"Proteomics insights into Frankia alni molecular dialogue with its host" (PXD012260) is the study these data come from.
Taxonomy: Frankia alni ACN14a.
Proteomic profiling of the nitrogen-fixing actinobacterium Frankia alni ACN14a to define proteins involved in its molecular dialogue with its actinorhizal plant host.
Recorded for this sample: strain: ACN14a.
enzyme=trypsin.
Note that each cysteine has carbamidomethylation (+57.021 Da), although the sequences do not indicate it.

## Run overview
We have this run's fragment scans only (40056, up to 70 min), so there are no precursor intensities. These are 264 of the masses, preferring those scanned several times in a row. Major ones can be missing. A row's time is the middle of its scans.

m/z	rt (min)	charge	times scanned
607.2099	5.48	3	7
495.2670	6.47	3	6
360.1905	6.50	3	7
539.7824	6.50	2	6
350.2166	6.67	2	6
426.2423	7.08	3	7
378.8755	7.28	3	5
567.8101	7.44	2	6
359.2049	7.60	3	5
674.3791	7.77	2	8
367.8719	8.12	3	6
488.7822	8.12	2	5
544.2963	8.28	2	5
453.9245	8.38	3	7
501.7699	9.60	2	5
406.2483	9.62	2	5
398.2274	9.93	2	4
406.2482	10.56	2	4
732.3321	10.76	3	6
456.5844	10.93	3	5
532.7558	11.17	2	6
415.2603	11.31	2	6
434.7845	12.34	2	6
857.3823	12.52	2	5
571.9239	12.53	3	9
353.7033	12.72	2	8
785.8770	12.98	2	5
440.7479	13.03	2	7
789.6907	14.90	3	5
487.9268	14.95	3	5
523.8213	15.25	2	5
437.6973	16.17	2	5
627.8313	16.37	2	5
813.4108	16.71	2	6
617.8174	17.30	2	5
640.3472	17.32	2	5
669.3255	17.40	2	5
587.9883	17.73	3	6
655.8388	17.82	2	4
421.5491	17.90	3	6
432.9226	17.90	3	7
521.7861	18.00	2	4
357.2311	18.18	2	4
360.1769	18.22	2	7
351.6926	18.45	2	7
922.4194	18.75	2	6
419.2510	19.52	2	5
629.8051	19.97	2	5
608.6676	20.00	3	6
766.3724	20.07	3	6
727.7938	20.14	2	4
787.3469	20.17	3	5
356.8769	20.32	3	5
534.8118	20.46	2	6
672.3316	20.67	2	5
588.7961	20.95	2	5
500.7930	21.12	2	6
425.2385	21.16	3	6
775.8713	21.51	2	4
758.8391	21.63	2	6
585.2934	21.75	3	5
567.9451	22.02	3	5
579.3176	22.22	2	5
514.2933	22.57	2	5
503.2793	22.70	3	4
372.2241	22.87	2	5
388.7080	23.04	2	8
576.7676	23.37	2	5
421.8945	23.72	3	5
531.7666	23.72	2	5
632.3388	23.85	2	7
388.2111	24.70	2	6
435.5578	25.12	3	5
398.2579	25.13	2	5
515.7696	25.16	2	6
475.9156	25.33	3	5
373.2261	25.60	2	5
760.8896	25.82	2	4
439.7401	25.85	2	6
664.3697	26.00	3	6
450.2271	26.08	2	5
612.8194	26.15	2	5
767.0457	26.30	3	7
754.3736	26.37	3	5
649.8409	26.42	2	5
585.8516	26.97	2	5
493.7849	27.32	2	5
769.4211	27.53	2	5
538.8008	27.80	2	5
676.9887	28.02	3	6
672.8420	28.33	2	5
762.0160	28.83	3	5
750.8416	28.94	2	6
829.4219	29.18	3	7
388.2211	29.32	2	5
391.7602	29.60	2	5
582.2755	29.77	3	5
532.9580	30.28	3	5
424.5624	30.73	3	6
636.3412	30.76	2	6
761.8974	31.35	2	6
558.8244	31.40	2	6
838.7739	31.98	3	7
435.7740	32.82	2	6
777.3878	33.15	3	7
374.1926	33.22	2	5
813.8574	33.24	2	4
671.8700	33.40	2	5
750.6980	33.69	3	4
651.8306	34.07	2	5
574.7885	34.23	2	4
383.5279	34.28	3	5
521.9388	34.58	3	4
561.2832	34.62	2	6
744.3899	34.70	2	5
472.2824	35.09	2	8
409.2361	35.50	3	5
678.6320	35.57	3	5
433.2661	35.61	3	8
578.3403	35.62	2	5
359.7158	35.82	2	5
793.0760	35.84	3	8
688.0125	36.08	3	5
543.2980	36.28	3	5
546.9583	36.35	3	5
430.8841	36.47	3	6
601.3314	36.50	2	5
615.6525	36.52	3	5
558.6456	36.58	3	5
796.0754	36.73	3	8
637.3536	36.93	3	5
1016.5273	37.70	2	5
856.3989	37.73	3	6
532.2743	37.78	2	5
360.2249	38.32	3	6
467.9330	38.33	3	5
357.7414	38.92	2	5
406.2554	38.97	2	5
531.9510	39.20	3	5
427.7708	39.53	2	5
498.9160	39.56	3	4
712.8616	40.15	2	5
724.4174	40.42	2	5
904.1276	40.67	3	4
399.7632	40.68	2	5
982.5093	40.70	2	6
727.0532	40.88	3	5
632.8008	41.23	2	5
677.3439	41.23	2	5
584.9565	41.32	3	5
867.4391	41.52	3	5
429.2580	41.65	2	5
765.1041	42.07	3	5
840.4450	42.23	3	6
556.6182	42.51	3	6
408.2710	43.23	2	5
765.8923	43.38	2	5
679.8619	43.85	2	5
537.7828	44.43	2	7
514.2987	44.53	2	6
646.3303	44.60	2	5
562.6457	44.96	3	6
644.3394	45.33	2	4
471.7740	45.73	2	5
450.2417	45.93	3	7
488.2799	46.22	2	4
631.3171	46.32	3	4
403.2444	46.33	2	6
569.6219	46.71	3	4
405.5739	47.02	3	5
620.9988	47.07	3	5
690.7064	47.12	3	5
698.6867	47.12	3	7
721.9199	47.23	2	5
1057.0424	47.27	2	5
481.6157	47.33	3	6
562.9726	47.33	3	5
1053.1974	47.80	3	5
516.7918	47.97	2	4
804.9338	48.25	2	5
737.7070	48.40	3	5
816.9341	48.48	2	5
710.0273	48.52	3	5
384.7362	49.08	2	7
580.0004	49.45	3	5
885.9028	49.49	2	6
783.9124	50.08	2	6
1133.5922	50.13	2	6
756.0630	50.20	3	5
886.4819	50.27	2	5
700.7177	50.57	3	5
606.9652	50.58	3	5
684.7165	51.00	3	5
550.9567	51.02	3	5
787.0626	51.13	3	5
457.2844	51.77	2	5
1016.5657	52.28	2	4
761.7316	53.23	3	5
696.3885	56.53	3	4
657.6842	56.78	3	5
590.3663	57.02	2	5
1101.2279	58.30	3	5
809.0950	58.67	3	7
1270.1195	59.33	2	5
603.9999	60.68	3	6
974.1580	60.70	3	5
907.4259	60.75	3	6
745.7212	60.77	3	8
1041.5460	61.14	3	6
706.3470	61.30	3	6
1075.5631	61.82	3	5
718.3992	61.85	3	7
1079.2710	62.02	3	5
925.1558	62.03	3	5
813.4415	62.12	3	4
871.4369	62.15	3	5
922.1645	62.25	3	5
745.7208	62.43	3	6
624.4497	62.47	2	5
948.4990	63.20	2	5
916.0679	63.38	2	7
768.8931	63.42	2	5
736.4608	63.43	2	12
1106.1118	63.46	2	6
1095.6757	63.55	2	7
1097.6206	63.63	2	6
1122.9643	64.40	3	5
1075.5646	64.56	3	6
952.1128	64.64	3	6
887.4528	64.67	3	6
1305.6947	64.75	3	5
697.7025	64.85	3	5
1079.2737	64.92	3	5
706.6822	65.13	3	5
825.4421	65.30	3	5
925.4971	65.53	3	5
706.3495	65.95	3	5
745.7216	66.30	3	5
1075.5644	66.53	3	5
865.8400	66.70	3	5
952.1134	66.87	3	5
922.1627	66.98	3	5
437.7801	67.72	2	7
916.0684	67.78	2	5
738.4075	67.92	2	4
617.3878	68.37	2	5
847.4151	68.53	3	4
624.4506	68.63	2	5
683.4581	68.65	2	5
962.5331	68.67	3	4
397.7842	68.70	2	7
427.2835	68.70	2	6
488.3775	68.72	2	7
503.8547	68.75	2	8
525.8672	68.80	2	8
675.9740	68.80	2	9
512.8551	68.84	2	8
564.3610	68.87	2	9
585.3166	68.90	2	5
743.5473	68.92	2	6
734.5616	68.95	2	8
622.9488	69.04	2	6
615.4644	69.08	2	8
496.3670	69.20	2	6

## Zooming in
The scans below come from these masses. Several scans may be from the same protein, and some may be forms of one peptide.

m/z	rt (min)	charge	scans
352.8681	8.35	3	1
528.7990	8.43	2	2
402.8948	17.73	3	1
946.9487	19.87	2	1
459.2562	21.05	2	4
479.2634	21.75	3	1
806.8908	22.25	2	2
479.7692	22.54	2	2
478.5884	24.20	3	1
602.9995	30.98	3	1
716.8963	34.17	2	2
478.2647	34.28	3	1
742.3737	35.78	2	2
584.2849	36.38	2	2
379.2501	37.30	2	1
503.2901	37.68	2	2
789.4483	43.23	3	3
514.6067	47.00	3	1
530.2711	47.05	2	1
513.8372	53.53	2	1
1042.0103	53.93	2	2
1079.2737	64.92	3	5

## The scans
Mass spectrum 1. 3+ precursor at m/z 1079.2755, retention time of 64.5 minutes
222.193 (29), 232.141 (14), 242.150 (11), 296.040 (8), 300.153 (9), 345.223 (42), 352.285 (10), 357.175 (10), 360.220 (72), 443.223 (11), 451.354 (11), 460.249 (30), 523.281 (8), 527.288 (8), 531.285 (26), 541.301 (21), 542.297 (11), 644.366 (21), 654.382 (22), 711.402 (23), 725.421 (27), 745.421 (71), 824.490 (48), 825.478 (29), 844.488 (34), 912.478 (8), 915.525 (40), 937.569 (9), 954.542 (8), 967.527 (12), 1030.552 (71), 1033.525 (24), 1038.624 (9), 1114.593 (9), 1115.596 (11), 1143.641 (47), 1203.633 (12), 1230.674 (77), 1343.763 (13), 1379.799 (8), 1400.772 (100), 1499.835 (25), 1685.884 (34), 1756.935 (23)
Assignments: no assignments
Assignment: unassigned
Some peaks fit a peptide that may have been co-isolated: ALLQDIAVLTGGQVVAGEVGLSLDAVTLADLGR (3+), giving 232.141 = y(2)+, 345.223 = y(3)+, 460.249 = y(4)+, 531.285 = y(5)+, 541.301 = b(5)+, 654.382 = b(6)+, 725.421 = b(7)+, 745.421 = y(7)+, 824.490 = b(8)+, 844.488 = y(8)+, 915.525 = y(9)+, 937.569 = b(9)+, 1030.552 = y(10)+, 1038.624 = b(10)+, 1143.641 = y(11)+, 1230.674 = y(12)+, 1400.772 = y(14)+, 1499.835 = y(15)+, 1756.935 = y(18)+

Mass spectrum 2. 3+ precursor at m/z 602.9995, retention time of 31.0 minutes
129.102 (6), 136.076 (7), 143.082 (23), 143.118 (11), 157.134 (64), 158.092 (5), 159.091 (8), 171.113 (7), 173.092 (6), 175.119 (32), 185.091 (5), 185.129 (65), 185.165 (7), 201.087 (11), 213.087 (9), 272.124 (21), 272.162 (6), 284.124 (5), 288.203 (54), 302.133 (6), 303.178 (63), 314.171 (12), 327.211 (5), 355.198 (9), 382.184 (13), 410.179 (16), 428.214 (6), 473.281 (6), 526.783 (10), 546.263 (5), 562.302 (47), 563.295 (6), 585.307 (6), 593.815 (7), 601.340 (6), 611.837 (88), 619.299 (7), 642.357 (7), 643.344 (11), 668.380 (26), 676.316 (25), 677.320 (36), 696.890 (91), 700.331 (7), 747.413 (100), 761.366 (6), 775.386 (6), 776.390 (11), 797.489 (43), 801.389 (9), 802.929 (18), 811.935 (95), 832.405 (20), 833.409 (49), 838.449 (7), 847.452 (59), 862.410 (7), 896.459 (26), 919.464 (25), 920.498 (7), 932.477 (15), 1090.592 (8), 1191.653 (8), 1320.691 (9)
Assignments: 175.119 = y(1)+ +R, 303.178 = y(3)+ +GA, 546.263 = y(6)+ +GAD, 700.331 = y(8)+ +GP, 896.459 = y(10)+ +PV, 526.783 = y(11)++ +R, 562.302 = y(12)++ +A, 611.837 = y(13)++ +V, 668.380 = y(14)++ +I, 696.890 = y(15)++ +G, 747.413 = y(16)++ +T, 811.935 = y(17)++ +E, 847.452 = y(18)++ +A, 185.129 = b(2)+ +LA, 314.171 = b(3)+ +E, 158.092 = y(1)-NH3+, 802.929 = y(17)-H2O++, 838.449 = y(18)-H2O++, 157.134 = a(2)+, 143.118 = int GI-CO, 171.113 = int GI, 173.092 = int AE-CO, 201.087 = int AE, 272.162 = int TGI, 284.124 = int AET-H2O, 302.133 = int AET
Assignment: LAETGIVARPVGPGADGAR 0.99
Source protein: GTP pyrophosphokinase ( ATP:GTP 3'-pyrophosphotransferase ppGpp synthetase I (P)ppGpp synthetase) (relA2, Q0RNT9)
Looks chimeric with: AAEVGVGGGGWSR (2+), giving 143.082 = b(2)+, 272.124 = b(3)+, 428.214 = b(5)+, 619.299 = y(6)+, 676.316 = y(7)+, 775.386 = y(8)+, 832.405 = y(9)+

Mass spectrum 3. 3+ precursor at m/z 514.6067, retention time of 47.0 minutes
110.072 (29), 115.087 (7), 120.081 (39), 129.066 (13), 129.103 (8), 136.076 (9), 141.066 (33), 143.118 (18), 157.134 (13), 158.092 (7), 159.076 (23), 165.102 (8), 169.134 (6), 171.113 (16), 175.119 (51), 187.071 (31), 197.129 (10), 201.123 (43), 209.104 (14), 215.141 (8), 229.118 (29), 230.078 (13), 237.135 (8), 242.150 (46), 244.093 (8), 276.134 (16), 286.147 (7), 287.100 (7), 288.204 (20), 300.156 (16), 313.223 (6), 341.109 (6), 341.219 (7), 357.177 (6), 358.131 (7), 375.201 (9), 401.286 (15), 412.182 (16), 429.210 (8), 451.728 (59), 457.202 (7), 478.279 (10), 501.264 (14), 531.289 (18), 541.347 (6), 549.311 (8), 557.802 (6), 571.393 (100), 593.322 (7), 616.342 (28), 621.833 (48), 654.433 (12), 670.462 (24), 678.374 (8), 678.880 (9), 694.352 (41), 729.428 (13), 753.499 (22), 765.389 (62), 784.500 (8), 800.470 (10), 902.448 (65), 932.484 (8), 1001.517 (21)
Assignments: 175.119 = y(1)+ +R, 375.201 = y(3)+ +AE, 531.289 = y(5)+ +GV, 694.352 = y(6)+ +Y, 765.389 = y(7)+ +A, 902.448 = y(8)+ +H, 451.728 = y(8)++, 1001.517 = y(9)+ +V, 501.264 = y(9)++, 557.802 = y(10)++ +L, 593.322 = y(11)++ +A, 621.833 = y(12)++ +G, 678.374 = y(13)++ +I, 187.071 = b(2)+ +AD, 300.156 = b(3)+ +I, 357.177 = b(4)+ +G, 158.092 = y(1)-NH3+, 159.076 = a(2)+, 129.066 = int GA, 143.118 = int IG-CO, 171.113 = int IG, 201.123 = int DI-CO, 209.104 = int HA, 229.118 = int DI, 237.135 = int VH, 242.150 = int IGA, 341.219 = int GALV, 110.072 = immonium H, 136.076 = immonium Y, 678.880 = y(13)++ isotope
Assignment: ADIGALVHAYGVAER 0.99
Source protein: GTP pyrophosphokinase ( ATP:GTP 3'-pyrophosphotransferase ppGpp synthetase I (P)ppGpp synthetase) (relA2, Q0RNT9)

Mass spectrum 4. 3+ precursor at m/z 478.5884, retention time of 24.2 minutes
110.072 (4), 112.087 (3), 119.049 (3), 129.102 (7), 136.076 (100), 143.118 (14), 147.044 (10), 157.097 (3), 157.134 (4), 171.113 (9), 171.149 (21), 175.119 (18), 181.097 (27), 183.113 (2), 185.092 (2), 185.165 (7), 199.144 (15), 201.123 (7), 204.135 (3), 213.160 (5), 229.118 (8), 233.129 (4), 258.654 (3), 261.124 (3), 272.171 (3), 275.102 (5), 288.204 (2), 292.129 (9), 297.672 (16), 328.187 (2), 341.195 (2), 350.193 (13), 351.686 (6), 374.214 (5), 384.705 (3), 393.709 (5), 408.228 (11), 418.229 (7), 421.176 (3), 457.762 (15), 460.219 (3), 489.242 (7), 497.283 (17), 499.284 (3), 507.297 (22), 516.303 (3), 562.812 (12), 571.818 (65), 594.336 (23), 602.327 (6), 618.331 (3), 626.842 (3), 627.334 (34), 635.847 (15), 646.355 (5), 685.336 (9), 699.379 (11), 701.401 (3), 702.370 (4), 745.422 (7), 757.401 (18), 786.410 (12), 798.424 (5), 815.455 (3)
Assignments: 175.119 = y(1)+ +R, 516.303 = y(4)+ +QGR, 258.654 = y(4)++, 702.370 = y(6)+ +GE, 351.686 = y(6)++, 815.455 = y(7)+ +L, 408.228 = y(7)++, 457.762 = y(8)++ +V, 507.297 = y(9)++ +V, 571.818 = y(10)++ +E, 635.847 = y(11)++ +Q, 292.129 = b(2)+ +YQ, 421.176 = b(3)+ +E, 627.334 = y(5)-H2O+, 685.336 = y(6)-NH3+, 798.424 = y(7)-NH3+, 562.812 = y(10)-H2O++, 626.842 = y(11)-H2O++, 275.102 = b(2)-NH3+, 171.149 = int VV-CO, 185.165 = int VL-CO, 199.144 = int VV, 201.123 = int EV-CO, 213.160 = int VL, 229.118 = int EV, 328.187 = int EVV, 112.087 = immonium R-NH3, 136.076 = immonium Y
Assignment: YQEVVLGEQGRR 0.99
Source protein: Lipid II isoglutaminyl synthase (glutamine-hydrolyzing) subunit MurT (murD, Q0RSZ2)
Looks chimeric with: AVSPLDAQR (2+), giving 171.113 = b(2)+, 374.214 = y(3)+, 489.242 = y(4)+, 602.327 = y(5)+, 699.379 = y(6)+, 786.410 = y(7)+

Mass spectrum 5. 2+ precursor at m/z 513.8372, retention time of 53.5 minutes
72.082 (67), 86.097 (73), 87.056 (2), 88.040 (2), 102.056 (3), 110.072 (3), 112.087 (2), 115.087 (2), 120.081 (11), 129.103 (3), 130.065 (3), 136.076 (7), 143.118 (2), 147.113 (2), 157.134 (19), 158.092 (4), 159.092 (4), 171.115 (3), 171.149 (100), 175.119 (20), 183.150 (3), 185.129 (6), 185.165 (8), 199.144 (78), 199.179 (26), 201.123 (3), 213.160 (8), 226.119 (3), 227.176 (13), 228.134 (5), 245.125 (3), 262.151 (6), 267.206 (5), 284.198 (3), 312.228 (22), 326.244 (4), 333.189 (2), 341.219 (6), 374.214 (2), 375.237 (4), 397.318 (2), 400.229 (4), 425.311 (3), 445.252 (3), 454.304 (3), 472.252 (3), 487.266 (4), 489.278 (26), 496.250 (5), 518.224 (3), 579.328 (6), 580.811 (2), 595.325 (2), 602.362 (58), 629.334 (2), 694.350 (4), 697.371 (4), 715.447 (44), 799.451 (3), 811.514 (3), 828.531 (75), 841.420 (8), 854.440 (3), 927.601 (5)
Assignments: 175.119 = y(1)+ +R, 262.151 = y(2)+ +S, 375.237 = y(3)+ +I, 489.278 = y(4)+ +N, 602.362 = y(5)+ +L, 715.447 = y(6)+ +L, 828.531 = y(7)+ +L, 927.601 = y(8)+ +V, 199.144 = b(2)+ +VV, 312.228 = b(3)+ +L, 425.311 = b(4)+ +L, 158.092 = y(1)-NH3+, 245.125 = y(2)-NH3+, 472.252 = y(4)-NH3+, 171.149 = a(2)+, 397.318 = a(4)+, 185.165 = int VL-CO, 199.179 = int LL-CO, 201.123 = int IS, 213.160 = int VL, 227.176 = int LL, 228.134 = int LN, 326.244 = int VLL, 341.219 = int LLN, 454.304 = int LLLN, 72.082 = immonium V, 86.097 = immonium L/I, 87.056 = immonium N, 112.087 = immonium R-NH3
Assignment: VVLLLNISR 0.99
Source protein: Lipid II isoglutaminyl synthase (glutamine-hydrolyzing) subunit MurT (murD, Q0RSZ2)

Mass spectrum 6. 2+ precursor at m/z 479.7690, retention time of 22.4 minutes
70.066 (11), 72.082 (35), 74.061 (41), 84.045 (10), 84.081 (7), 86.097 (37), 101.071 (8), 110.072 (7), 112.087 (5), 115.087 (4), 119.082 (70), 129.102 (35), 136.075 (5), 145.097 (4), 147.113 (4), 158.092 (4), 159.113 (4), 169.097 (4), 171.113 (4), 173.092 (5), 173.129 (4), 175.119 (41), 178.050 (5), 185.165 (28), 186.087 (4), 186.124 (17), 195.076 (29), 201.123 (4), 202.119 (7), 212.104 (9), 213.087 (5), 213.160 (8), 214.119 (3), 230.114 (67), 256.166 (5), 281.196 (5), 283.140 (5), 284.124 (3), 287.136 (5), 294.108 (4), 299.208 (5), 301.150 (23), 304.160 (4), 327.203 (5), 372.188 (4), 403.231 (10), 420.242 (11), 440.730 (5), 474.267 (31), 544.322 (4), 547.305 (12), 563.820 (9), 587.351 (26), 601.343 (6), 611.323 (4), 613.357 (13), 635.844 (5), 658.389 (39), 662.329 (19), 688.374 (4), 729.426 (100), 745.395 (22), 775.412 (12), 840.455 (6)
Assignments: 175.119 = y(1)+ +R, 304.160 = y(2)+ +E, 403.231 = y(3)+ +V, 474.267 = y(4)+ +A, 587.351 = y(5)+ +L, 658.389 = y(6)+ +A, 729.426 = y(7)+ +A, 230.114 = b(2)+ +TQ, 301.150 = b(3)+ +A, 372.188 = b(4)+ +A, 158.092 = y(1)-NH3+, 287.136 = y(2)-NH3+, 840.455 = y(8)-NH3+, 420.242 = y(8)-H2O++, 212.104 = b(2)-H2O+, 213.087 = b(2)-NH3+, 283.140 = b(3)-H2O+, 284.124 = b(3)-NH3+, 74.061 = a(1)+, 202.119 = a(2)+, 171.113 = int AV, 256.166 = int AAL, 327.203 = int AALA, 72.082 = immonium V, 84.045 = immonium E-H2O, 86.097 = immonium L/I, 101.071 = immonium Q, 112.087 = immonium R-NH3
Assignment: TQAALAVER 0.99
Source protein: Lipid II isoglutaminyl synthase (glutamine-hydrolyzing) subunit MurT (murD, Q0RSZ2)
Looks chimeric with: VLGSGGGGVVR (2+), giving 213.160 = b(2)+, 544.322 = y(6)+, 601.343 = y(7)+, 688.374 = y(8)+, 745.395 = y(9)+

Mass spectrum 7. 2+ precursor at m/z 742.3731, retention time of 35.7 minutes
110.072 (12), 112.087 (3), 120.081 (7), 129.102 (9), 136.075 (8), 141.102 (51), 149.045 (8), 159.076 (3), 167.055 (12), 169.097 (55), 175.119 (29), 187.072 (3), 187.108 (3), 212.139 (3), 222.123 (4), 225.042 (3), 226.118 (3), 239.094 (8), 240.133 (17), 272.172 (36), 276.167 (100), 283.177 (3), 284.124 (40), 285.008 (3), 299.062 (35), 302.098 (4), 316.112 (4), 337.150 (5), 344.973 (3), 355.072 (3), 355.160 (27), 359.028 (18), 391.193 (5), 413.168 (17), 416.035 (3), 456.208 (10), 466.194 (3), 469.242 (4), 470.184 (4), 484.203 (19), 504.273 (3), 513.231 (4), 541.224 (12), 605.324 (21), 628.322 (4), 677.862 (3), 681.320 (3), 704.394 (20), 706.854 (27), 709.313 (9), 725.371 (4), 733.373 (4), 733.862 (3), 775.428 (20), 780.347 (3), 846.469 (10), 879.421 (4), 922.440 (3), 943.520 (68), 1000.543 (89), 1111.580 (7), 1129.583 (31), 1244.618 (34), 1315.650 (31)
Assignments: 175.119 = y(1)+ +R, 276.167 = y(2)+ +T, 391.193 = y(3)+ +D, 504.273 = y(4)+ +L, 605.324 = y(5)+ +T, 704.394 = y(6)+ +V, 775.428 = y(7)+ +A, 846.469 = y(8)+ +A, 943.520 = y(9)+ +P, 1000.543 = y(10)+ +G, 1129.583 = y(11)+ +E, 1244.618 = y(12)+ +D, 1315.650 = y(13)+ +A, 706.854 = y(14)++ +P, 169.097 = b(2)+ +AP, 240.133 = b(3)+ +A, 355.160 = b(4)+ +D, 484.203 = b(5)+ +E, 541.224 = b(6)+ +G, 709.313 = b(8)+ +PA, 780.347 = b(9)+ +A, 879.421 = b(10)+ +V, 1111.580 = y(11)-H2O+, 222.123 = b(3)-H2O+, 337.150 = b(4)-H2O+, 466.194 = b(5)-H2O+, 141.102 = a(2)+, 212.139 = a(3)+, 456.208 = a(5)+, 513.231 = a(6)+, 681.320 = a(8)+, 733.373 = prec-H2O++, 733.862 = prec-NH3++, 159.076 = int AD-CO, 187.072 = int AD, 226.118 = int GPA, 284.124 = int PAD, 302.098 = int DEG, 316.112 = int ADE, 413.168 = int PADE, 470.184 = int PADEG, 112.087 = immonium R-NH3
Assignment: APADEGPAAVTLDTR 0.99
Source protein: Stress-inducible protein putative adenine nucleotide-binding domain (FRAAL4747, Q0RGJ9)

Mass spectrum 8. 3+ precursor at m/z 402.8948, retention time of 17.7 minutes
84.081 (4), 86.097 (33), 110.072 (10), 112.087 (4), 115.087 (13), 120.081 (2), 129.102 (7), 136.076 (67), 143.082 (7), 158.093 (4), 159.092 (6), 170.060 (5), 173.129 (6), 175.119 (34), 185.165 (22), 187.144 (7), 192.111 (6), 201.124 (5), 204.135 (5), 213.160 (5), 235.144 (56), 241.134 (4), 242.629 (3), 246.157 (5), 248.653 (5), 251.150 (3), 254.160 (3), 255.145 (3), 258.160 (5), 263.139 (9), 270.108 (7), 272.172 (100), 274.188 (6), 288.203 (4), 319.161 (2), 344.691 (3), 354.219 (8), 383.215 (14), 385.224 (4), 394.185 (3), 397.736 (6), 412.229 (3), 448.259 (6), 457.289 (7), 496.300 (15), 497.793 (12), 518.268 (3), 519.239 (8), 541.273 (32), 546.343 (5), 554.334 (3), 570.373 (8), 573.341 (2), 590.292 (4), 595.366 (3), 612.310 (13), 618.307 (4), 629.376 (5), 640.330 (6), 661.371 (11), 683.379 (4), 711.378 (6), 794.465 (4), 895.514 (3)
Assignments: 175.119 = y(1)+ +R, 246.157 = y(2)+ +A, 383.215 = y(3)+ +H, 192.111 = y(3)++, 496.300 = y(4)+ +L, 248.653 = y(4)++, 595.366 = y(5)+ +V, 254.160 = b(2)+ +RP, 412.229 = b(4)+ +SA, 541.273 = b(5)+ +E, 612.310 = b(6)+ +A, 711.378 = b(7)+ +V, 158.093 = y(1)-NH3+, 683.379 = a(7)+, 86.097 = immonium L/I, 110.072 = immonium H, 112.087 = immonium R-NH3
Assignment: RPSAEAVLHAR 0.99
Source protein: Methylthioribulose-1-phosphate dehydratase (mtnB, Q0RQV3)
Looks chimeric with: VIVTSHLGRPK (3+), giving 213.160 = b(2)+, 457.289 = y(4)+, 570.373 = y(5)+, 794.465 = y(7)+, 895.514 = y(8)+

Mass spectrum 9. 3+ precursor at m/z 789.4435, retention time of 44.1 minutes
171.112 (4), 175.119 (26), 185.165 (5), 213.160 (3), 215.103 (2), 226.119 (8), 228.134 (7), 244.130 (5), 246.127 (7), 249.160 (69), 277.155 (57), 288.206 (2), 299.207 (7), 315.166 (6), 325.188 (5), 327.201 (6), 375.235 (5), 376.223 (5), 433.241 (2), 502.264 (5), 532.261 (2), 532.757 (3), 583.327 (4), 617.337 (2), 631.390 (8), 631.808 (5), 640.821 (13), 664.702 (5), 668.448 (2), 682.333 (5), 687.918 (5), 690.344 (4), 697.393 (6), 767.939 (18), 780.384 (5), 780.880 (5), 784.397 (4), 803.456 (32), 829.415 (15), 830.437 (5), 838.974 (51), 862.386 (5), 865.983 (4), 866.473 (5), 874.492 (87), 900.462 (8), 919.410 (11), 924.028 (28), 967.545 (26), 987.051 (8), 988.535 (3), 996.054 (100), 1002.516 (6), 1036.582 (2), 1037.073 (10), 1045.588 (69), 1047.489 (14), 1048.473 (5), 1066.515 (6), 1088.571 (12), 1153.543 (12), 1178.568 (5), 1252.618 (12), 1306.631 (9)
Assignments: 175.119 = y(1)+ +R, 668.448 = y(6)+, 687.918 = y(12)++, 767.939 = y(13)++ +C, 803.456 = y(14)++ +A, 838.974 = y(15)++ +A, 874.492 = y(16)++ +A, 924.028 = y(17)++ +V, 967.545 = y(18)++ +S, 996.054 = y(19)++ +G, 1045.588 = y(20)++ +V, 697.393 = y(20)+++, 277.155 = b(2)+ +YL, 376.223 = b(3)+ +V, 433.241 = b(4)+ +G, 865.983 = y(16)-NH3++, 987.051 = y(19)-H2O++, 1036.582 = y(20)-H2O++, 1037.073 = y(20)-NH3++, 502.264 = b(5)-H2O+, 988.535 = b(19)-H2O++, 249.160 = a(2)+, 185.165 = int LV-CO, 213.160 = int LV, 226.119 = int VGS-H2O, 244.130 = int VGS, 315.166 = int GSVA
Assignment: YLVGSVAAACLHQATRPVVVVR 0.99
Source protein: Stress-inducible protein putative adenine nucleotide-binding domain (FRAAL4747, Q0RGJ9)
Looks chimeric with: AVGVVSDTELVNGYR (2+), giving 171.112 = b(2)+, 228.134 = b(3)+, 327.201 = b(4)+, 1066.515 = y(9)+, 1153.543 = y(10)+, 1252.618 = y(11)+

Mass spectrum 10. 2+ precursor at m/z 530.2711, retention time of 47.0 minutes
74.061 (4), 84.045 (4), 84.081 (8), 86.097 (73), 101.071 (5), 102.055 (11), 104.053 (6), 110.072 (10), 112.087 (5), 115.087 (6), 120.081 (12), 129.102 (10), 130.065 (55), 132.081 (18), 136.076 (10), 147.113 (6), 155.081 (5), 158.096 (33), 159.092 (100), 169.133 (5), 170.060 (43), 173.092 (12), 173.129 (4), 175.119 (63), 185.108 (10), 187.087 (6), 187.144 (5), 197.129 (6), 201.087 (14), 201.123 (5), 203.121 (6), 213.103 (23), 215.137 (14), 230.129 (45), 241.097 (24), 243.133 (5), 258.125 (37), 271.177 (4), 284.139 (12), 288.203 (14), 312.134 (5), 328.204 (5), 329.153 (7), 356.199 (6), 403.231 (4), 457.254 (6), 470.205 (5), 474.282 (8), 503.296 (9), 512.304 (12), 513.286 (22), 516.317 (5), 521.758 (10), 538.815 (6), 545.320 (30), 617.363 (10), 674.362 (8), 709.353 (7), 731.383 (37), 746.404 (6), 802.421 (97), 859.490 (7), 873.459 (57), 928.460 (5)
Assignments: 175.119 = y(1)+ +R, 288.203 = y(2)+ +L, 474.282 = y(3)+ +W, 545.320 = y(4)+ +A, 674.362 = y(5)+ +E, 731.383 = y(6)+ +G, 802.421 = y(7)+ +A, 873.459 = y(8)+ +A, 258.125 = b(2)+ +WA, 271.177 = y(2)-NH3+, 457.254 = y(3)-NH3+, 230.129 = a(2)+, 521.758 = prec-NH3++, 173.092 = int EA-CO, 201.087 = int EA, 84.045 = immonium E-H2O, 86.097 = immonium L/I, 102.055 = immonium E, 112.087 = immonium R-NH3, 159.092 = immonium W
Assignment: WAAGEAWLR 0.99
Source protein: Stress-inducible protein putative adenine nucleotide-binding domain (FRAAL4747, Q0RGJ9)

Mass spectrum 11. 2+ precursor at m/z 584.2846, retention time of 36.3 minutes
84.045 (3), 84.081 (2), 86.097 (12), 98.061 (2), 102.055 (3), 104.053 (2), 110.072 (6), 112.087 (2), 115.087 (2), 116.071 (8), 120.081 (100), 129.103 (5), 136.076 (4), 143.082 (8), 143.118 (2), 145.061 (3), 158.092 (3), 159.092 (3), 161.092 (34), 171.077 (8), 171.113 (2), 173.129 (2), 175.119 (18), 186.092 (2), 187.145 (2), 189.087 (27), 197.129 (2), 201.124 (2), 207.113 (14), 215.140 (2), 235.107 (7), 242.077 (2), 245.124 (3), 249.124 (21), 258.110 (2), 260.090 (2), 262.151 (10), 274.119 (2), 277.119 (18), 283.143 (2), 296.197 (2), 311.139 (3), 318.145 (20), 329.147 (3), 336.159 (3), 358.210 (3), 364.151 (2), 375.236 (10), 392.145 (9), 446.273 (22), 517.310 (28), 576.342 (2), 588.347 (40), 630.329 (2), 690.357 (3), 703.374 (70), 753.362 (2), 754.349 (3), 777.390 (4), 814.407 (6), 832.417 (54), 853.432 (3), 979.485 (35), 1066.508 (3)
Assignments: 175.119 = y(1)+ +R, 262.151 = y(2)+ +S, 375.236 = y(3)+ +L, 446.273 = y(4)+ +A, 517.310 = y(5)+ +A, 588.347 = y(6)+ +A, 703.374 = y(7)+ +D, 832.417 = y(8)+ +E, 979.485 = y(9)+ +F, 1066.508 = y(10)+ +S, 189.087 = b(2)+ +TS, 336.159 = b(3)+ +F, 158.092 = y(1)-NH3+, 245.124 = y(2)-NH3+, 358.210 = y(3)-NH3+, 814.407 = y(8)-H2O+, 171.077 = b(2)-H2O+, 318.145 = b(3)-H2O+, 161.092 = a(2)+, 115.087 = int AA-CO, 143.082 = int AA, 173.129 = int LS-CO, 201.124 = int LS, 207.113 = int SF-CO, 235.107 = int SF, 249.124 = int FE-CO, 258.110 = int DAA, 277.119 = int FE, 329.147 = int DAAA, 364.151 = int SFE, 392.145 = int FED, 84.045 = immonium E-H2O, 86.097 = immonium L/I, 102.055 = immonium E, 112.087 = immonium R-NH3, 120.081 = immonium F
Assignment: TSFEDAAALSR 0.99
Source protein: Pyridoxamine 5'-phosphate oxidase N-terminal domain-containing protein (FRAAL3662, Q0RJK7)

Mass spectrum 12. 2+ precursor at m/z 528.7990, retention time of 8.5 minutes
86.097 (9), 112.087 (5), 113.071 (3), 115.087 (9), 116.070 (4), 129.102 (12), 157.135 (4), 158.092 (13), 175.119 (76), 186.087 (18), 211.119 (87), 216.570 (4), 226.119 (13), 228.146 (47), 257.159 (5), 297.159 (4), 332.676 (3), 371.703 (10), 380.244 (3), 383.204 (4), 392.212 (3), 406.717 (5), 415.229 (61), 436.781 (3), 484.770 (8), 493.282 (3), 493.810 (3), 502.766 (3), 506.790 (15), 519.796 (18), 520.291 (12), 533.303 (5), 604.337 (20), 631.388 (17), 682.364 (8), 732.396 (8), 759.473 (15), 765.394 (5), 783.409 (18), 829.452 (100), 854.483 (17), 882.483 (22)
Assignments: 175.119 = y(1)+ +R, 533.303 = y(5)+, 604.337 = y(6)+ +A, 732.396 = y(7)+ +Q, 829.452 = y(8)+ +P, 415.229 = y(8)++, 493.282 = y(9)++ +R, 228.146 = b(2)+ +AR, 682.364 = b(7)+, 783.409 = b(8)+ +T, 392.212 = b(8)++, 882.483 = b(9)+ +V, 158.092 = y(1)-NH3+, 257.159 = y(2)-NH3+, 406.717 = y(8)-NH3++, 484.770 = y(9)-NH3++, 211.119 = b(2)-NH3+, 297.159 = b(6)-H2O++, 332.676 = b(7)-H2O++, 765.394 = b(8)-H2O+, 383.204 = b(8)-H2O++, 854.483 = a(9)+, 519.796 = prec-H2O++, 520.291 = prec-NH3++, 226.119 = int PQ, 112.087 = immonium R-NH3
Assignment: ARPQASATVR 0.99
Source protein: Pyridoxamine 5'-phosphate oxidase N-terminal domain-containing protein (FRAAL3662, Q0RJK7)

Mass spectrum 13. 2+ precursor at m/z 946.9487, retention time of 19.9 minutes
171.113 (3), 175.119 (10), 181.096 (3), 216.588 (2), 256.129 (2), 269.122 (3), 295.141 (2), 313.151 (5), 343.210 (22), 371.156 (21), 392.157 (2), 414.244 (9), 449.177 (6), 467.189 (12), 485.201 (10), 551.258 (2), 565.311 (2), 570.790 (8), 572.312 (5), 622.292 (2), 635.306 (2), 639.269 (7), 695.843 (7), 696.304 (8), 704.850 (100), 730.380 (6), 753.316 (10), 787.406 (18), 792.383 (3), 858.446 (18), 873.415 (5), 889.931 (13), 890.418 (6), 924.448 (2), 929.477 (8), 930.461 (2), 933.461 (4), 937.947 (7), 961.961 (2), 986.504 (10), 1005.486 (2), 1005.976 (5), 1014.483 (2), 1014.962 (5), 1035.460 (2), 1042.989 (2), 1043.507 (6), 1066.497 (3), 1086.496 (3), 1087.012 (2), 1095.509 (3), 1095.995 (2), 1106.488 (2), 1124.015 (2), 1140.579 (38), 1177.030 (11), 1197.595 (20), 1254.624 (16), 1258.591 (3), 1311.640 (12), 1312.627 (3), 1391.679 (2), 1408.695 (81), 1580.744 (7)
Assignments: 175.119 = y(1)+ +R, 343.210 = y(3)+ +PA, 414.244 = y(4)+ +A, 572.312 = y(6)+ +SA, 730.380 = y(8)+ +GT, 787.406 = y(9)+ +G, 858.446 = y(10)+ +A, 929.477 = y(11)+ +A, 986.504 = y(12)+ +G, 1043.507 = y(13)+ +G, 1140.579 = y(14)+ +P, 570.790 = y(14)++, 1197.595 = y(15)+ +G, 1254.624 = y(16)+ +G, 1311.640 = y(17)+ +G, 1408.695 = y(18)+ +P, 704.850 = y(18)++, 1580.744 = y(20)+ +GD, 889.931 = y(22)++ +PT, 313.151 = b(4)+, 485.201 = b(6)+ +GD, 639.269 = b(8)+ +PG, 696.304 = b(9)+ +G, 753.316 = b(10)+ +G, 1035.460 = b(14)+, 1106.488 = b(15)+ +A, 1391.679 = y(18)-NH3+, 695.843 = y(18)-H2O++, 295.141 = b(4)-H2O+, 467.189 = b(6)-H2O+, 937.947 = prec-H2O++, 256.129 = int GPT, 269.122 = int PGGG, 371.156 = int PTGD
Assignment: GGPTGDPGGGPGGAAGGTSAAPAR 0.99
Source protein: GTP pyrophosphokinase ( ATP:GTP 3'-pyrophosphotransferase ppGpp synthetase I (P)ppGpp synthetase) (relA2, Q0RNT9)

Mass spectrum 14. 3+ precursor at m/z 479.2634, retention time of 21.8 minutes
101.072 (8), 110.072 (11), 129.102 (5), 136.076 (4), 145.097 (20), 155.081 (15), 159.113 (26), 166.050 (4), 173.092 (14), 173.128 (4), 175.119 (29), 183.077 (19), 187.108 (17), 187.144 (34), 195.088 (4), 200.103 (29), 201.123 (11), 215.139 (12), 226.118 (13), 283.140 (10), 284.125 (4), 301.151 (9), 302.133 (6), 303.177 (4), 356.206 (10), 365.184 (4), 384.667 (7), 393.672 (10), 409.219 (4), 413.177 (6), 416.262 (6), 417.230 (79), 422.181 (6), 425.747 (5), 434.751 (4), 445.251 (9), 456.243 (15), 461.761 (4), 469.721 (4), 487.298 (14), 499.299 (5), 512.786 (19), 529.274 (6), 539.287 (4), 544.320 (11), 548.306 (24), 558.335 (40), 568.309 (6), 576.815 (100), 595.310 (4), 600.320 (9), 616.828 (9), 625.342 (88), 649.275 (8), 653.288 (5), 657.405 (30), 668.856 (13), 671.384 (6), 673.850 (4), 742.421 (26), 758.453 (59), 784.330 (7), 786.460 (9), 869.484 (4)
Assignments: 175.119 = y(1)+ +R, 356.206 = y(6)++, 456.243 = y(8)++ +AE, 512.786 = y(9)++ +L, 548.306 = y(10)++ +A, 576.815 = y(11)++ +G, 625.342 = y(12)++ +P, 417.230 = y(12)+++, 668.856 = y(13)++ +S, 187.108 = b(2)+ +VS, 595.310 = y(5)-NH3+, 616.828 = y(12)-NH3++, 159.113 = a(2)+, 226.118 = int PGA, 539.287 = int PGALAE, 110.072 = immonium H
Assignment: VSPGALAEVGSHRR 0.99
Source protein: Lipid II isoglutaminyl synthase (glutamine-hydrolyzing) subunit MurT (murD, Q0RSZ2)

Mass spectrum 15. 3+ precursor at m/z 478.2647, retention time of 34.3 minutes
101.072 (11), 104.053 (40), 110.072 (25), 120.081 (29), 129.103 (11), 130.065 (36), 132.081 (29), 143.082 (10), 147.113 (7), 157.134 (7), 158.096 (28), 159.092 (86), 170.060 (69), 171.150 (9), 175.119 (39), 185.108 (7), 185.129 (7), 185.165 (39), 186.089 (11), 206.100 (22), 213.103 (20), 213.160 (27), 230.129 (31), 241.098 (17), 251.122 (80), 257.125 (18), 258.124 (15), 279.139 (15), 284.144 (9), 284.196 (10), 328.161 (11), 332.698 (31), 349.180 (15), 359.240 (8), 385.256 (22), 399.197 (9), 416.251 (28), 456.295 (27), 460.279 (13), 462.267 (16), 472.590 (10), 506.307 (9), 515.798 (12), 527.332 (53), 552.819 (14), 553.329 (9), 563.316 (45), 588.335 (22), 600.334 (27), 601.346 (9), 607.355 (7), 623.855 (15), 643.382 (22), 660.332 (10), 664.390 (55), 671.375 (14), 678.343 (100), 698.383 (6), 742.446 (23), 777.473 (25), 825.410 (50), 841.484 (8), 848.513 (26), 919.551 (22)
Assignments: 175.119 = y(1)+ +R, 385.256 = y(3)+ +PL, 456.295 = y(4)+ +A, 527.332 = y(5)+ +A, 664.390 = y(6)+ +H, 332.698 = y(6)++, 777.473 = y(7)+ +L, 848.513 = y(8)+ +A, 919.551 = y(9)+ +A, 460.279 = y(9)++, 552.819 = y(11)++ +GQ, 588.335 = y(12)++ +A, 623.855 = y(13)++ +A, 258.124 = b(2)+ +WA, 416.251 = y(8)-NH3++, 515.798 = y(10)-NH3++, 230.129 = a(2)+, 472.590 = prec-NH3+++, 257.125 = int AGQ, 328.161 = int AAGQ, 101.072 = immonium Q, 110.072 = immonium H, 159.092 = immonium W
Assignment: WAAGQAALHAAPLR 0.99
Source protein: Stress-inducible protein putative adenine nucleotide-binding domain (FRAAL4747, Q0RGJ9)
Looks chimeric with: VVRVEDQTFLAR (3+), giving 359.240 = y(3)+, 506.307 = y(4)+, 607.355 = y(5)+, 698.383 = b(6)+

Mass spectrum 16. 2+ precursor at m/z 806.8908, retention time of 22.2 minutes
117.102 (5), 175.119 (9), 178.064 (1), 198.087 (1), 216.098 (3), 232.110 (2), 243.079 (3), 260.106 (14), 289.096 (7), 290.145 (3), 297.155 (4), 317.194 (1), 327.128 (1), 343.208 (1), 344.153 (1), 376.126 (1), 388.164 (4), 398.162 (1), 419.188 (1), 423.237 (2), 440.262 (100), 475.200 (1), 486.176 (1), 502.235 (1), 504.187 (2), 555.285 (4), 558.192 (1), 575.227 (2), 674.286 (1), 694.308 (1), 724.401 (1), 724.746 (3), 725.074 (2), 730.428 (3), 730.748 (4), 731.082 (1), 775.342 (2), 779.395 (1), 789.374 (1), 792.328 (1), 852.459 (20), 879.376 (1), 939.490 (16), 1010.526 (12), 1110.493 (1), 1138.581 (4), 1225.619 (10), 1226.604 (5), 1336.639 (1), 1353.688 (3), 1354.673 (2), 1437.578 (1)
Assignments: 175.119 = y(1)+ +R, 343.208 = y(3)+ +PA, 440.262 = y(4)+ +P, 555.285 = y(5)+ +D, 852.459 = y(8)+ +PTV, 939.490 = y(9)+ +S, 1010.526 = y(10)+ +A, 1138.581 = y(11)+ +Q, 1225.619 = y(12)+ +S, 1353.688 = y(13)+ +Q, 260.106 = b(2)+ +VC, 388.164 = b(3)+ +Q, 475.200 = b(4)+ +S, 674.286 = b(6)+ +QA, 423.237 = y(4)-NH3+, 1336.639 = y(13)-NH3+, 232.110 = a(2)+, 198.087 = int QS-H2O, 216.098 = int QS, 289.096 = int CQ, 376.126 = int CQS, 504.187 = int CQSQ
Assignment: VCQSQASPTVDPPAR 0.99
Source protein: GTP pyrophosphokinase ( ATP:GTP 3'-pyrophosphotransferase ppGpp synthetase I (P)ppGpp synthetase) (relA2, Q0RNT9)

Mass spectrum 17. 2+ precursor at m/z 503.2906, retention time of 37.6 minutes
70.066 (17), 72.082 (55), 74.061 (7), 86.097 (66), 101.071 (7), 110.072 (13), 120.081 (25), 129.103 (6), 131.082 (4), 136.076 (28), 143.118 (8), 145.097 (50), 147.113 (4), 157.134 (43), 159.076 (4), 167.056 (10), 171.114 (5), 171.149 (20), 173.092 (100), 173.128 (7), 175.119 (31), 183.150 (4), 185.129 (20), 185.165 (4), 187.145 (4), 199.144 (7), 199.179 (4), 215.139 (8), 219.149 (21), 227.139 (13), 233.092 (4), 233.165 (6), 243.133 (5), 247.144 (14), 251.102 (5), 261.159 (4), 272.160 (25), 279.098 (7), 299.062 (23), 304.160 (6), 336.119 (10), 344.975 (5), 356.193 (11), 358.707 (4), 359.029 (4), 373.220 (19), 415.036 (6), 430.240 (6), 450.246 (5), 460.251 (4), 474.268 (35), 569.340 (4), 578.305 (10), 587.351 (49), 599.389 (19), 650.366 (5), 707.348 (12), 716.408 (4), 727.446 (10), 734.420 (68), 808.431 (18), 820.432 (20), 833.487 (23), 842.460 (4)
Assignments: 175.119 = y(1)+ +R, 373.220 = y(3)+ +PT, 474.268 = y(4)+ +T, 587.351 = y(5)+ +L, 734.420 = y(6)+ +F, 833.487 = y(7)+ +V, 173.092 = b(2)+ +TA, 272.160 = b(3)+ +V, 356.193 = y(3)-NH3+, 569.340 = y(5)-H2O+, 716.408 = y(6)-H2O+, 358.707 = y(6)-H2O++, 74.061 = a(1)+, 145.097 = a(2)+, 143.118 = int AV-CO, 171.114 = int AV, 187.145 = int LT-CO, 215.139 = int LT, 219.149 = int VF-CO, 233.165 = int FL-CO, 247.144 = int VF, 261.159 = int FL, 70.066 = immonium P, 72.082 = immonium V, 86.097 = immonium L/I, 120.081 = immonium F
Assignment: TAVFLTPTR 0.99
Source protein: Pyridoxamine 5'-phosphate oxidase N-terminal domain-containing protein (FRAAL3662, Q0RJK7)

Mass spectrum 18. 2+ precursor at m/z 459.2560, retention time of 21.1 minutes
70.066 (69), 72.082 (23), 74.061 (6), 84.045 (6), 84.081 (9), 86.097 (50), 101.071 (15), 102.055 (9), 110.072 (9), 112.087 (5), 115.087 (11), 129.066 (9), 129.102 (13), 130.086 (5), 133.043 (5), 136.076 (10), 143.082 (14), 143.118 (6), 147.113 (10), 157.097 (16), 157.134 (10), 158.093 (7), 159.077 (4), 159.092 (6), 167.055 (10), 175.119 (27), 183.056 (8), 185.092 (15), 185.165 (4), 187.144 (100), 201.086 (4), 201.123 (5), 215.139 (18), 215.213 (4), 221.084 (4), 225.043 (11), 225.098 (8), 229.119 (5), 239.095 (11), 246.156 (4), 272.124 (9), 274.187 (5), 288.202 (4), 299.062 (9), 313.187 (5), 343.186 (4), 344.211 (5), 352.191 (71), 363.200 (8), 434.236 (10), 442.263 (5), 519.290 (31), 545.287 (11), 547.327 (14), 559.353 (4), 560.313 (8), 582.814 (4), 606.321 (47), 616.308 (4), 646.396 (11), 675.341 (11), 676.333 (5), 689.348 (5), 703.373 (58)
Assignments: 175.119 = y(1)+ +R, 363.200 = y(3)+ +ST, 519.290 = y(5)+ +GV, 606.321 = y(6)+ +S, 703.373 = y(7)+ +P, 352.191 = y(7)++, 215.139 = b(2)+ +TL, 158.093 = y(1)-NH3+, 343.186 = y(7)-H2O++, 74.061 = a(1)+, 187.144 = a(2)+, 129.102 = int GV-CO, 157.097 = int GV, 185.092 = int PS, 70.066 = immonium P, 72.082 = immonium V, 86.097 = immonium L/I, 112.087 = immonium R-NH3
Assignment: TLPSGVSTR 0.98
Source protein: Uncharacterized protein (FRAAL5775, Q0RDQ9)

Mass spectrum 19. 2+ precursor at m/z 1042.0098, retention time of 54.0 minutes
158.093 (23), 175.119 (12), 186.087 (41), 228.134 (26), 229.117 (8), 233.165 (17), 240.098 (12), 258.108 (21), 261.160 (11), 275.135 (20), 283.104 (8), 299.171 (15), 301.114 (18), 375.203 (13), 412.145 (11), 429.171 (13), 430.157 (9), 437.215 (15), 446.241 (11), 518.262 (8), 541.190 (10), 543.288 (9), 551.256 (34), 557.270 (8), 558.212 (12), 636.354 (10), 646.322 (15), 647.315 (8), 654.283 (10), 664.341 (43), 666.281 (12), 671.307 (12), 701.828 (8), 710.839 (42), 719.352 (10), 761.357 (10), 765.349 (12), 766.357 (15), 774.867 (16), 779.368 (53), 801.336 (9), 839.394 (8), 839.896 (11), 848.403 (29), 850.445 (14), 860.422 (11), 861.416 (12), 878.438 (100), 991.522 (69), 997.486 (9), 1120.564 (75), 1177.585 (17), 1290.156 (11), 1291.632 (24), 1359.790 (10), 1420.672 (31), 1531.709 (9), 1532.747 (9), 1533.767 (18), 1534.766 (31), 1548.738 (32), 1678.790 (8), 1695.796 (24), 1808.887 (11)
Assignments: no assignments
Assignment: no confident match

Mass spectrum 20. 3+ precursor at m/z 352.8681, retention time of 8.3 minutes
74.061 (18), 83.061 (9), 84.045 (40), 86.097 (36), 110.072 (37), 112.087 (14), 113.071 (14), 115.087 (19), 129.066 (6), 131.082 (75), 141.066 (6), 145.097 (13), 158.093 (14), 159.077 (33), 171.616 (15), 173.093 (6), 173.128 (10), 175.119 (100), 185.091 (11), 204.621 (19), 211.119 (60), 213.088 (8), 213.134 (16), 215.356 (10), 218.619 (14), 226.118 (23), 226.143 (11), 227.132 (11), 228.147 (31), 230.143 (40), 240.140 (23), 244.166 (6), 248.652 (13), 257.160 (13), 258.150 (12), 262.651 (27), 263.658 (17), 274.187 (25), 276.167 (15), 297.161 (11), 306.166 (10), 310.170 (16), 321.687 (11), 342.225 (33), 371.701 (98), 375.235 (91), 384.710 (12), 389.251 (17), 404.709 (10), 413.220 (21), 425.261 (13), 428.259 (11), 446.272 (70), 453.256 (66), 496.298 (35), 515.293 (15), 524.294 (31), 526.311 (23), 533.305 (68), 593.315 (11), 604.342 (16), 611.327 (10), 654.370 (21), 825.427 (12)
The same neutral mass as scan 12, at another charge and at about the same time. Recurring here: scan 12's b(2)+, y(1)+, y(5)+ and y(6)+.
Assignments: 175.119 = y(1)+ +R, 274.187 = y(2)+ +V, 375.235 = y(3)+ +T, 446.272 = y(4)+ +A, 533.305 = y(5)+ +S, 604.342 = y(6)+ +A, 228.147 = b(2)+ +AR, 453.256 = b(4)+ +PQ, 227.132 = b(4)++, 524.294 = b(5)+ +A, 262.651 = b(5)++, 611.327 = b(6)+ +S, 306.166 = b(6)++, 158.093 = y(1)-NH3+, 257.160 = y(2)-NH3+, 428.259 = y(4)-H2O+, 515.293 = y(5)-H2O+, 258.150 = y(5)-H2O++, 211.119 = b(2)-NH3+, 218.619 = b(4)-NH3++, 593.315 = b(6)-H2O+, 297.161 = b(6)-H2O++, 425.261 = a(4)+, 496.298 = a(5)+, 131.082 = int AS-CO, 141.066 = int AS-H2O, 145.097 = int AT-CO, 159.077 = int AS, 173.093 = int AT, 226.118 = int PQ, 74.061 = immonium T, 84.045 = immonium Q-NH3, 112.087 = immonium R-NH3
Assignment: ARPQASATVR 0.99
Source protein: Pyridoxamine 5'-phosphate oxidase N-terminal domain-containing protein (FRAAL3662, Q0RJK7)

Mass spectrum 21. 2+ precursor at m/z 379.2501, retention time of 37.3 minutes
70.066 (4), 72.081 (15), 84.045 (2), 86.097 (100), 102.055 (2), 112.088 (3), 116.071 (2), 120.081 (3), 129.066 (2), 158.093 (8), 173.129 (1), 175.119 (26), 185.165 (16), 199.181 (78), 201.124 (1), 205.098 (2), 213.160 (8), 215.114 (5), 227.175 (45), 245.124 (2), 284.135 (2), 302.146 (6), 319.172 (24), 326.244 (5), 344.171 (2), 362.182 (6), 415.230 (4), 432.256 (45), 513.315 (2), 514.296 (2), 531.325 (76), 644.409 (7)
Assignments: 175.119 = y(1)+ +R, 319.172 = y(3)+ +GS, 432.256 = y(4)+ +L, 531.325 = y(5)+ +V, 644.409 = y(6)+ +L, 227.175 = b(2)+ +LL, 326.244 = b(3)+ +V, 158.093 = y(1)-NH3+, 245.124 = y(2)-NH3+, 302.146 = y(3)-NH3+, 415.230 = y(4)-NH3+, 513.315 = y(5)-H2O+, 514.296 = y(5)-NH3+, 199.181 = a(2)+, 185.165 = int LV-CO, 213.160 = int LV, 72.081 = immonium V, 86.097 = immonium L/I, 112.088 = immonium R-NH3
Assignment: LLVLGSR 0.99
Source protein: Stress-inducible protein putative adenine nucleotide-binding domain (FRAAL4747, Q0RGJ9)

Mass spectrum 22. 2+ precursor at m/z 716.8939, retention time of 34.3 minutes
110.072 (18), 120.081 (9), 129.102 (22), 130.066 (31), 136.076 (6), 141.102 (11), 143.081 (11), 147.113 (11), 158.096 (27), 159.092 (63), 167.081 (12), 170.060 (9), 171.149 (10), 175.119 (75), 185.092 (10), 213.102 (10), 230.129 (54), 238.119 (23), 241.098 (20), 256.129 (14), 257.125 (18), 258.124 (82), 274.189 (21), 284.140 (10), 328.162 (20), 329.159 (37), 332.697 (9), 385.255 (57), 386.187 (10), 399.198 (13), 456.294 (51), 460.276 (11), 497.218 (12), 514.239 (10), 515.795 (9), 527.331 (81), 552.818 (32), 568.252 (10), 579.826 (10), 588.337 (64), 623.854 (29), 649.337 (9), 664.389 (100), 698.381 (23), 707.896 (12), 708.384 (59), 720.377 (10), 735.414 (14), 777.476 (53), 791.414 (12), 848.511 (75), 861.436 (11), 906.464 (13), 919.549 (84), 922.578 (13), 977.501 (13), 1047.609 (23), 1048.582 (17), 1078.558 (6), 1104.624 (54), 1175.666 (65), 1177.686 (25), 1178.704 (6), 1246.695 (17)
Same neutral mass as scan 15, at another charge and at about the same time. The peaks in common include scan 15's y(6)+, y(7)+, y(8)+, y(9)+, y(9)++, y(11)++, y(12)++ and y(13)++.
Assignments: 175.119 = y(1)+ +R, 385.255 = y(3)+ +PL, 456.294 = y(4)+ +A, 527.331 = y(5)+ +A, 664.389 = y(6)+ +H, 777.476 = y(7)+ +L, 848.511 = y(8)+ +A, 919.549 = y(9)+ +A, 460.276 = y(9)++, 1047.609 = y(10)+ +Q, 1104.624 = y(11)+ +G, 552.818 = y(11)++, 1175.666 = y(12)+ +A, 588.337 = y(12)++, 1246.695 = y(13)+ +A, 623.854 = y(13)++, 258.124 = b(2)+ +WA, 329.159 = b(3)+ +A, 386.187 = b(4)+ +G, 514.239 = b(5)+ +Q, 906.464 = b(9)+, 977.501 = b(10)+ +A, 515.795 = y(10)-NH3++, 579.826 = y(12)-NH3++, 497.218 = b(5)-NH3+, 568.252 = b(6)-NH3+, 230.129 = a(2)+, 707.896 = prec-H2O++, 708.384 = prec-NH3++, 143.081 = int AA, 257.125 = int AGQ, 328.162 = int AAGQ, 110.072 = immonium H, 159.092 = immonium W
Assignment: WAAGQAALHAAPLR 0.99
Source protein: Stress-inducible protein putative adenine nucleotide-binding domain (FRAAL4747, Q0RGJ9)

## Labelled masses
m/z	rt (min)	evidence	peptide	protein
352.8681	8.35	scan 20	ARPQASATVR	Pyridoxamine 5'-phosphate oxidase N-terminal domain-containing protein (Q0RJK7)
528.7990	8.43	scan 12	ARPQASATVR	Pyridoxamine 5'-phosphate oxidase N-terminal domain-containing protein (Q0RJK7)
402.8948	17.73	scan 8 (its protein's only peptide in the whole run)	RPSAEAVLHAR	mtnB (rests on one peptide)
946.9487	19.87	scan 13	GGPTGDPGGGPGGAAGGTSAAPAR	relA2
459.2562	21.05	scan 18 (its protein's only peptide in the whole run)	TLPSGVSTR	Uncharacterized protein (Q0RDQ9) (rests on one peptide)
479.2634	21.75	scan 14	VSPGALAEVGSHRR	murD
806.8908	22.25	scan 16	VCQSQASPTVDPPAR	relA2
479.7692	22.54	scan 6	TQAALAVER	murD
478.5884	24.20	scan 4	YQEVVLGEQGRR	murD
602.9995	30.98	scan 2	LAETGIVARPVGPGADGAR	relA2
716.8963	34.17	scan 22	WAAGQAALHAAPLR	Stress-inducible protein putative adenine nucleotide-binding domain (Q0RGJ9)
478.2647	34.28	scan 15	WAAGQAALHAAPLR	Stress-inducible protein putative adenine nucleotide-binding domain (Q0RGJ9)
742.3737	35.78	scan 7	APADEGPAAVTLDTR	Stress-inducible protein putative adenine nucleotide-binding domain (Q0RGJ9)
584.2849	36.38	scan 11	TSFEDAAALSR	Pyridoxamine 5'-phosphate oxidase N-terminal domain-containing protein (Q0RJK7)
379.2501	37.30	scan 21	LLVLGSR	Stress-inducible protein putative adenine nucleotide-binding domain (Q0RGJ9)
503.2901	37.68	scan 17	TAVFLTPTR	Pyridoxamine 5'-phosphate oxidase N-terminal domain-containing protein (Q0RJK7)
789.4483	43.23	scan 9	YLVGSVAAACLHQATRPVVVVR	Stress-inducible protein putative adenine nucleotide-binding domain (Q0RGJ9)
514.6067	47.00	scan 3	ADIGALVHAYGVAER	relA2
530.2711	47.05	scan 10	WAAGEAWLR	Stress-inducible protein putative adenine nucleotide-binding domain (Q0RGJ9)
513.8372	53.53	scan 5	VVLLLNISR	murD
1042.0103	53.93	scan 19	unassigned	-
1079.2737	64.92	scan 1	unassigned	-

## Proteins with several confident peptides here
- Scans 2, 3, 13 and 16: 4 peptides of GTP pyrophosphokinase ( ATP:GTP 3'-pyrophosphotransferase ppGpp synthetase I (P)ppGpp synthetase) (relA2, Q0RNT9). These scans cover residues 80-94, 392-410, 566-589 and 745-759 of its 762 residues.
- Scans 4, 5, 6 and 14: 4 peptides of Lipid II isoglutaminyl synthase (glutamine-hydrolyzing) subunit MurT (murD, Q0RSZ2). These scans cover residues 13-21, 46-59, 132-140 and 291-302 of its 416 residues.
- Scans 7, 9, 10, 15, 21 and 22: 5 peptides of Stress-inducible protein putative adenine nucleotide-binding domain (FRAAL4747, Q0RGJ9). These scans cover residues 13-21, 112-133, 163-176, 235-249 and 268-274 of its 307 residues.
- Scans 11, 12, 17 and 20: 3 peptides of Pyridoxamine 5'-phosphate oxidase N-terminal domain-containing protein (FRAAL3662, Q0RJK7). These scans cover residues 2-12, 64-73 and 133-141 of its 145 residues.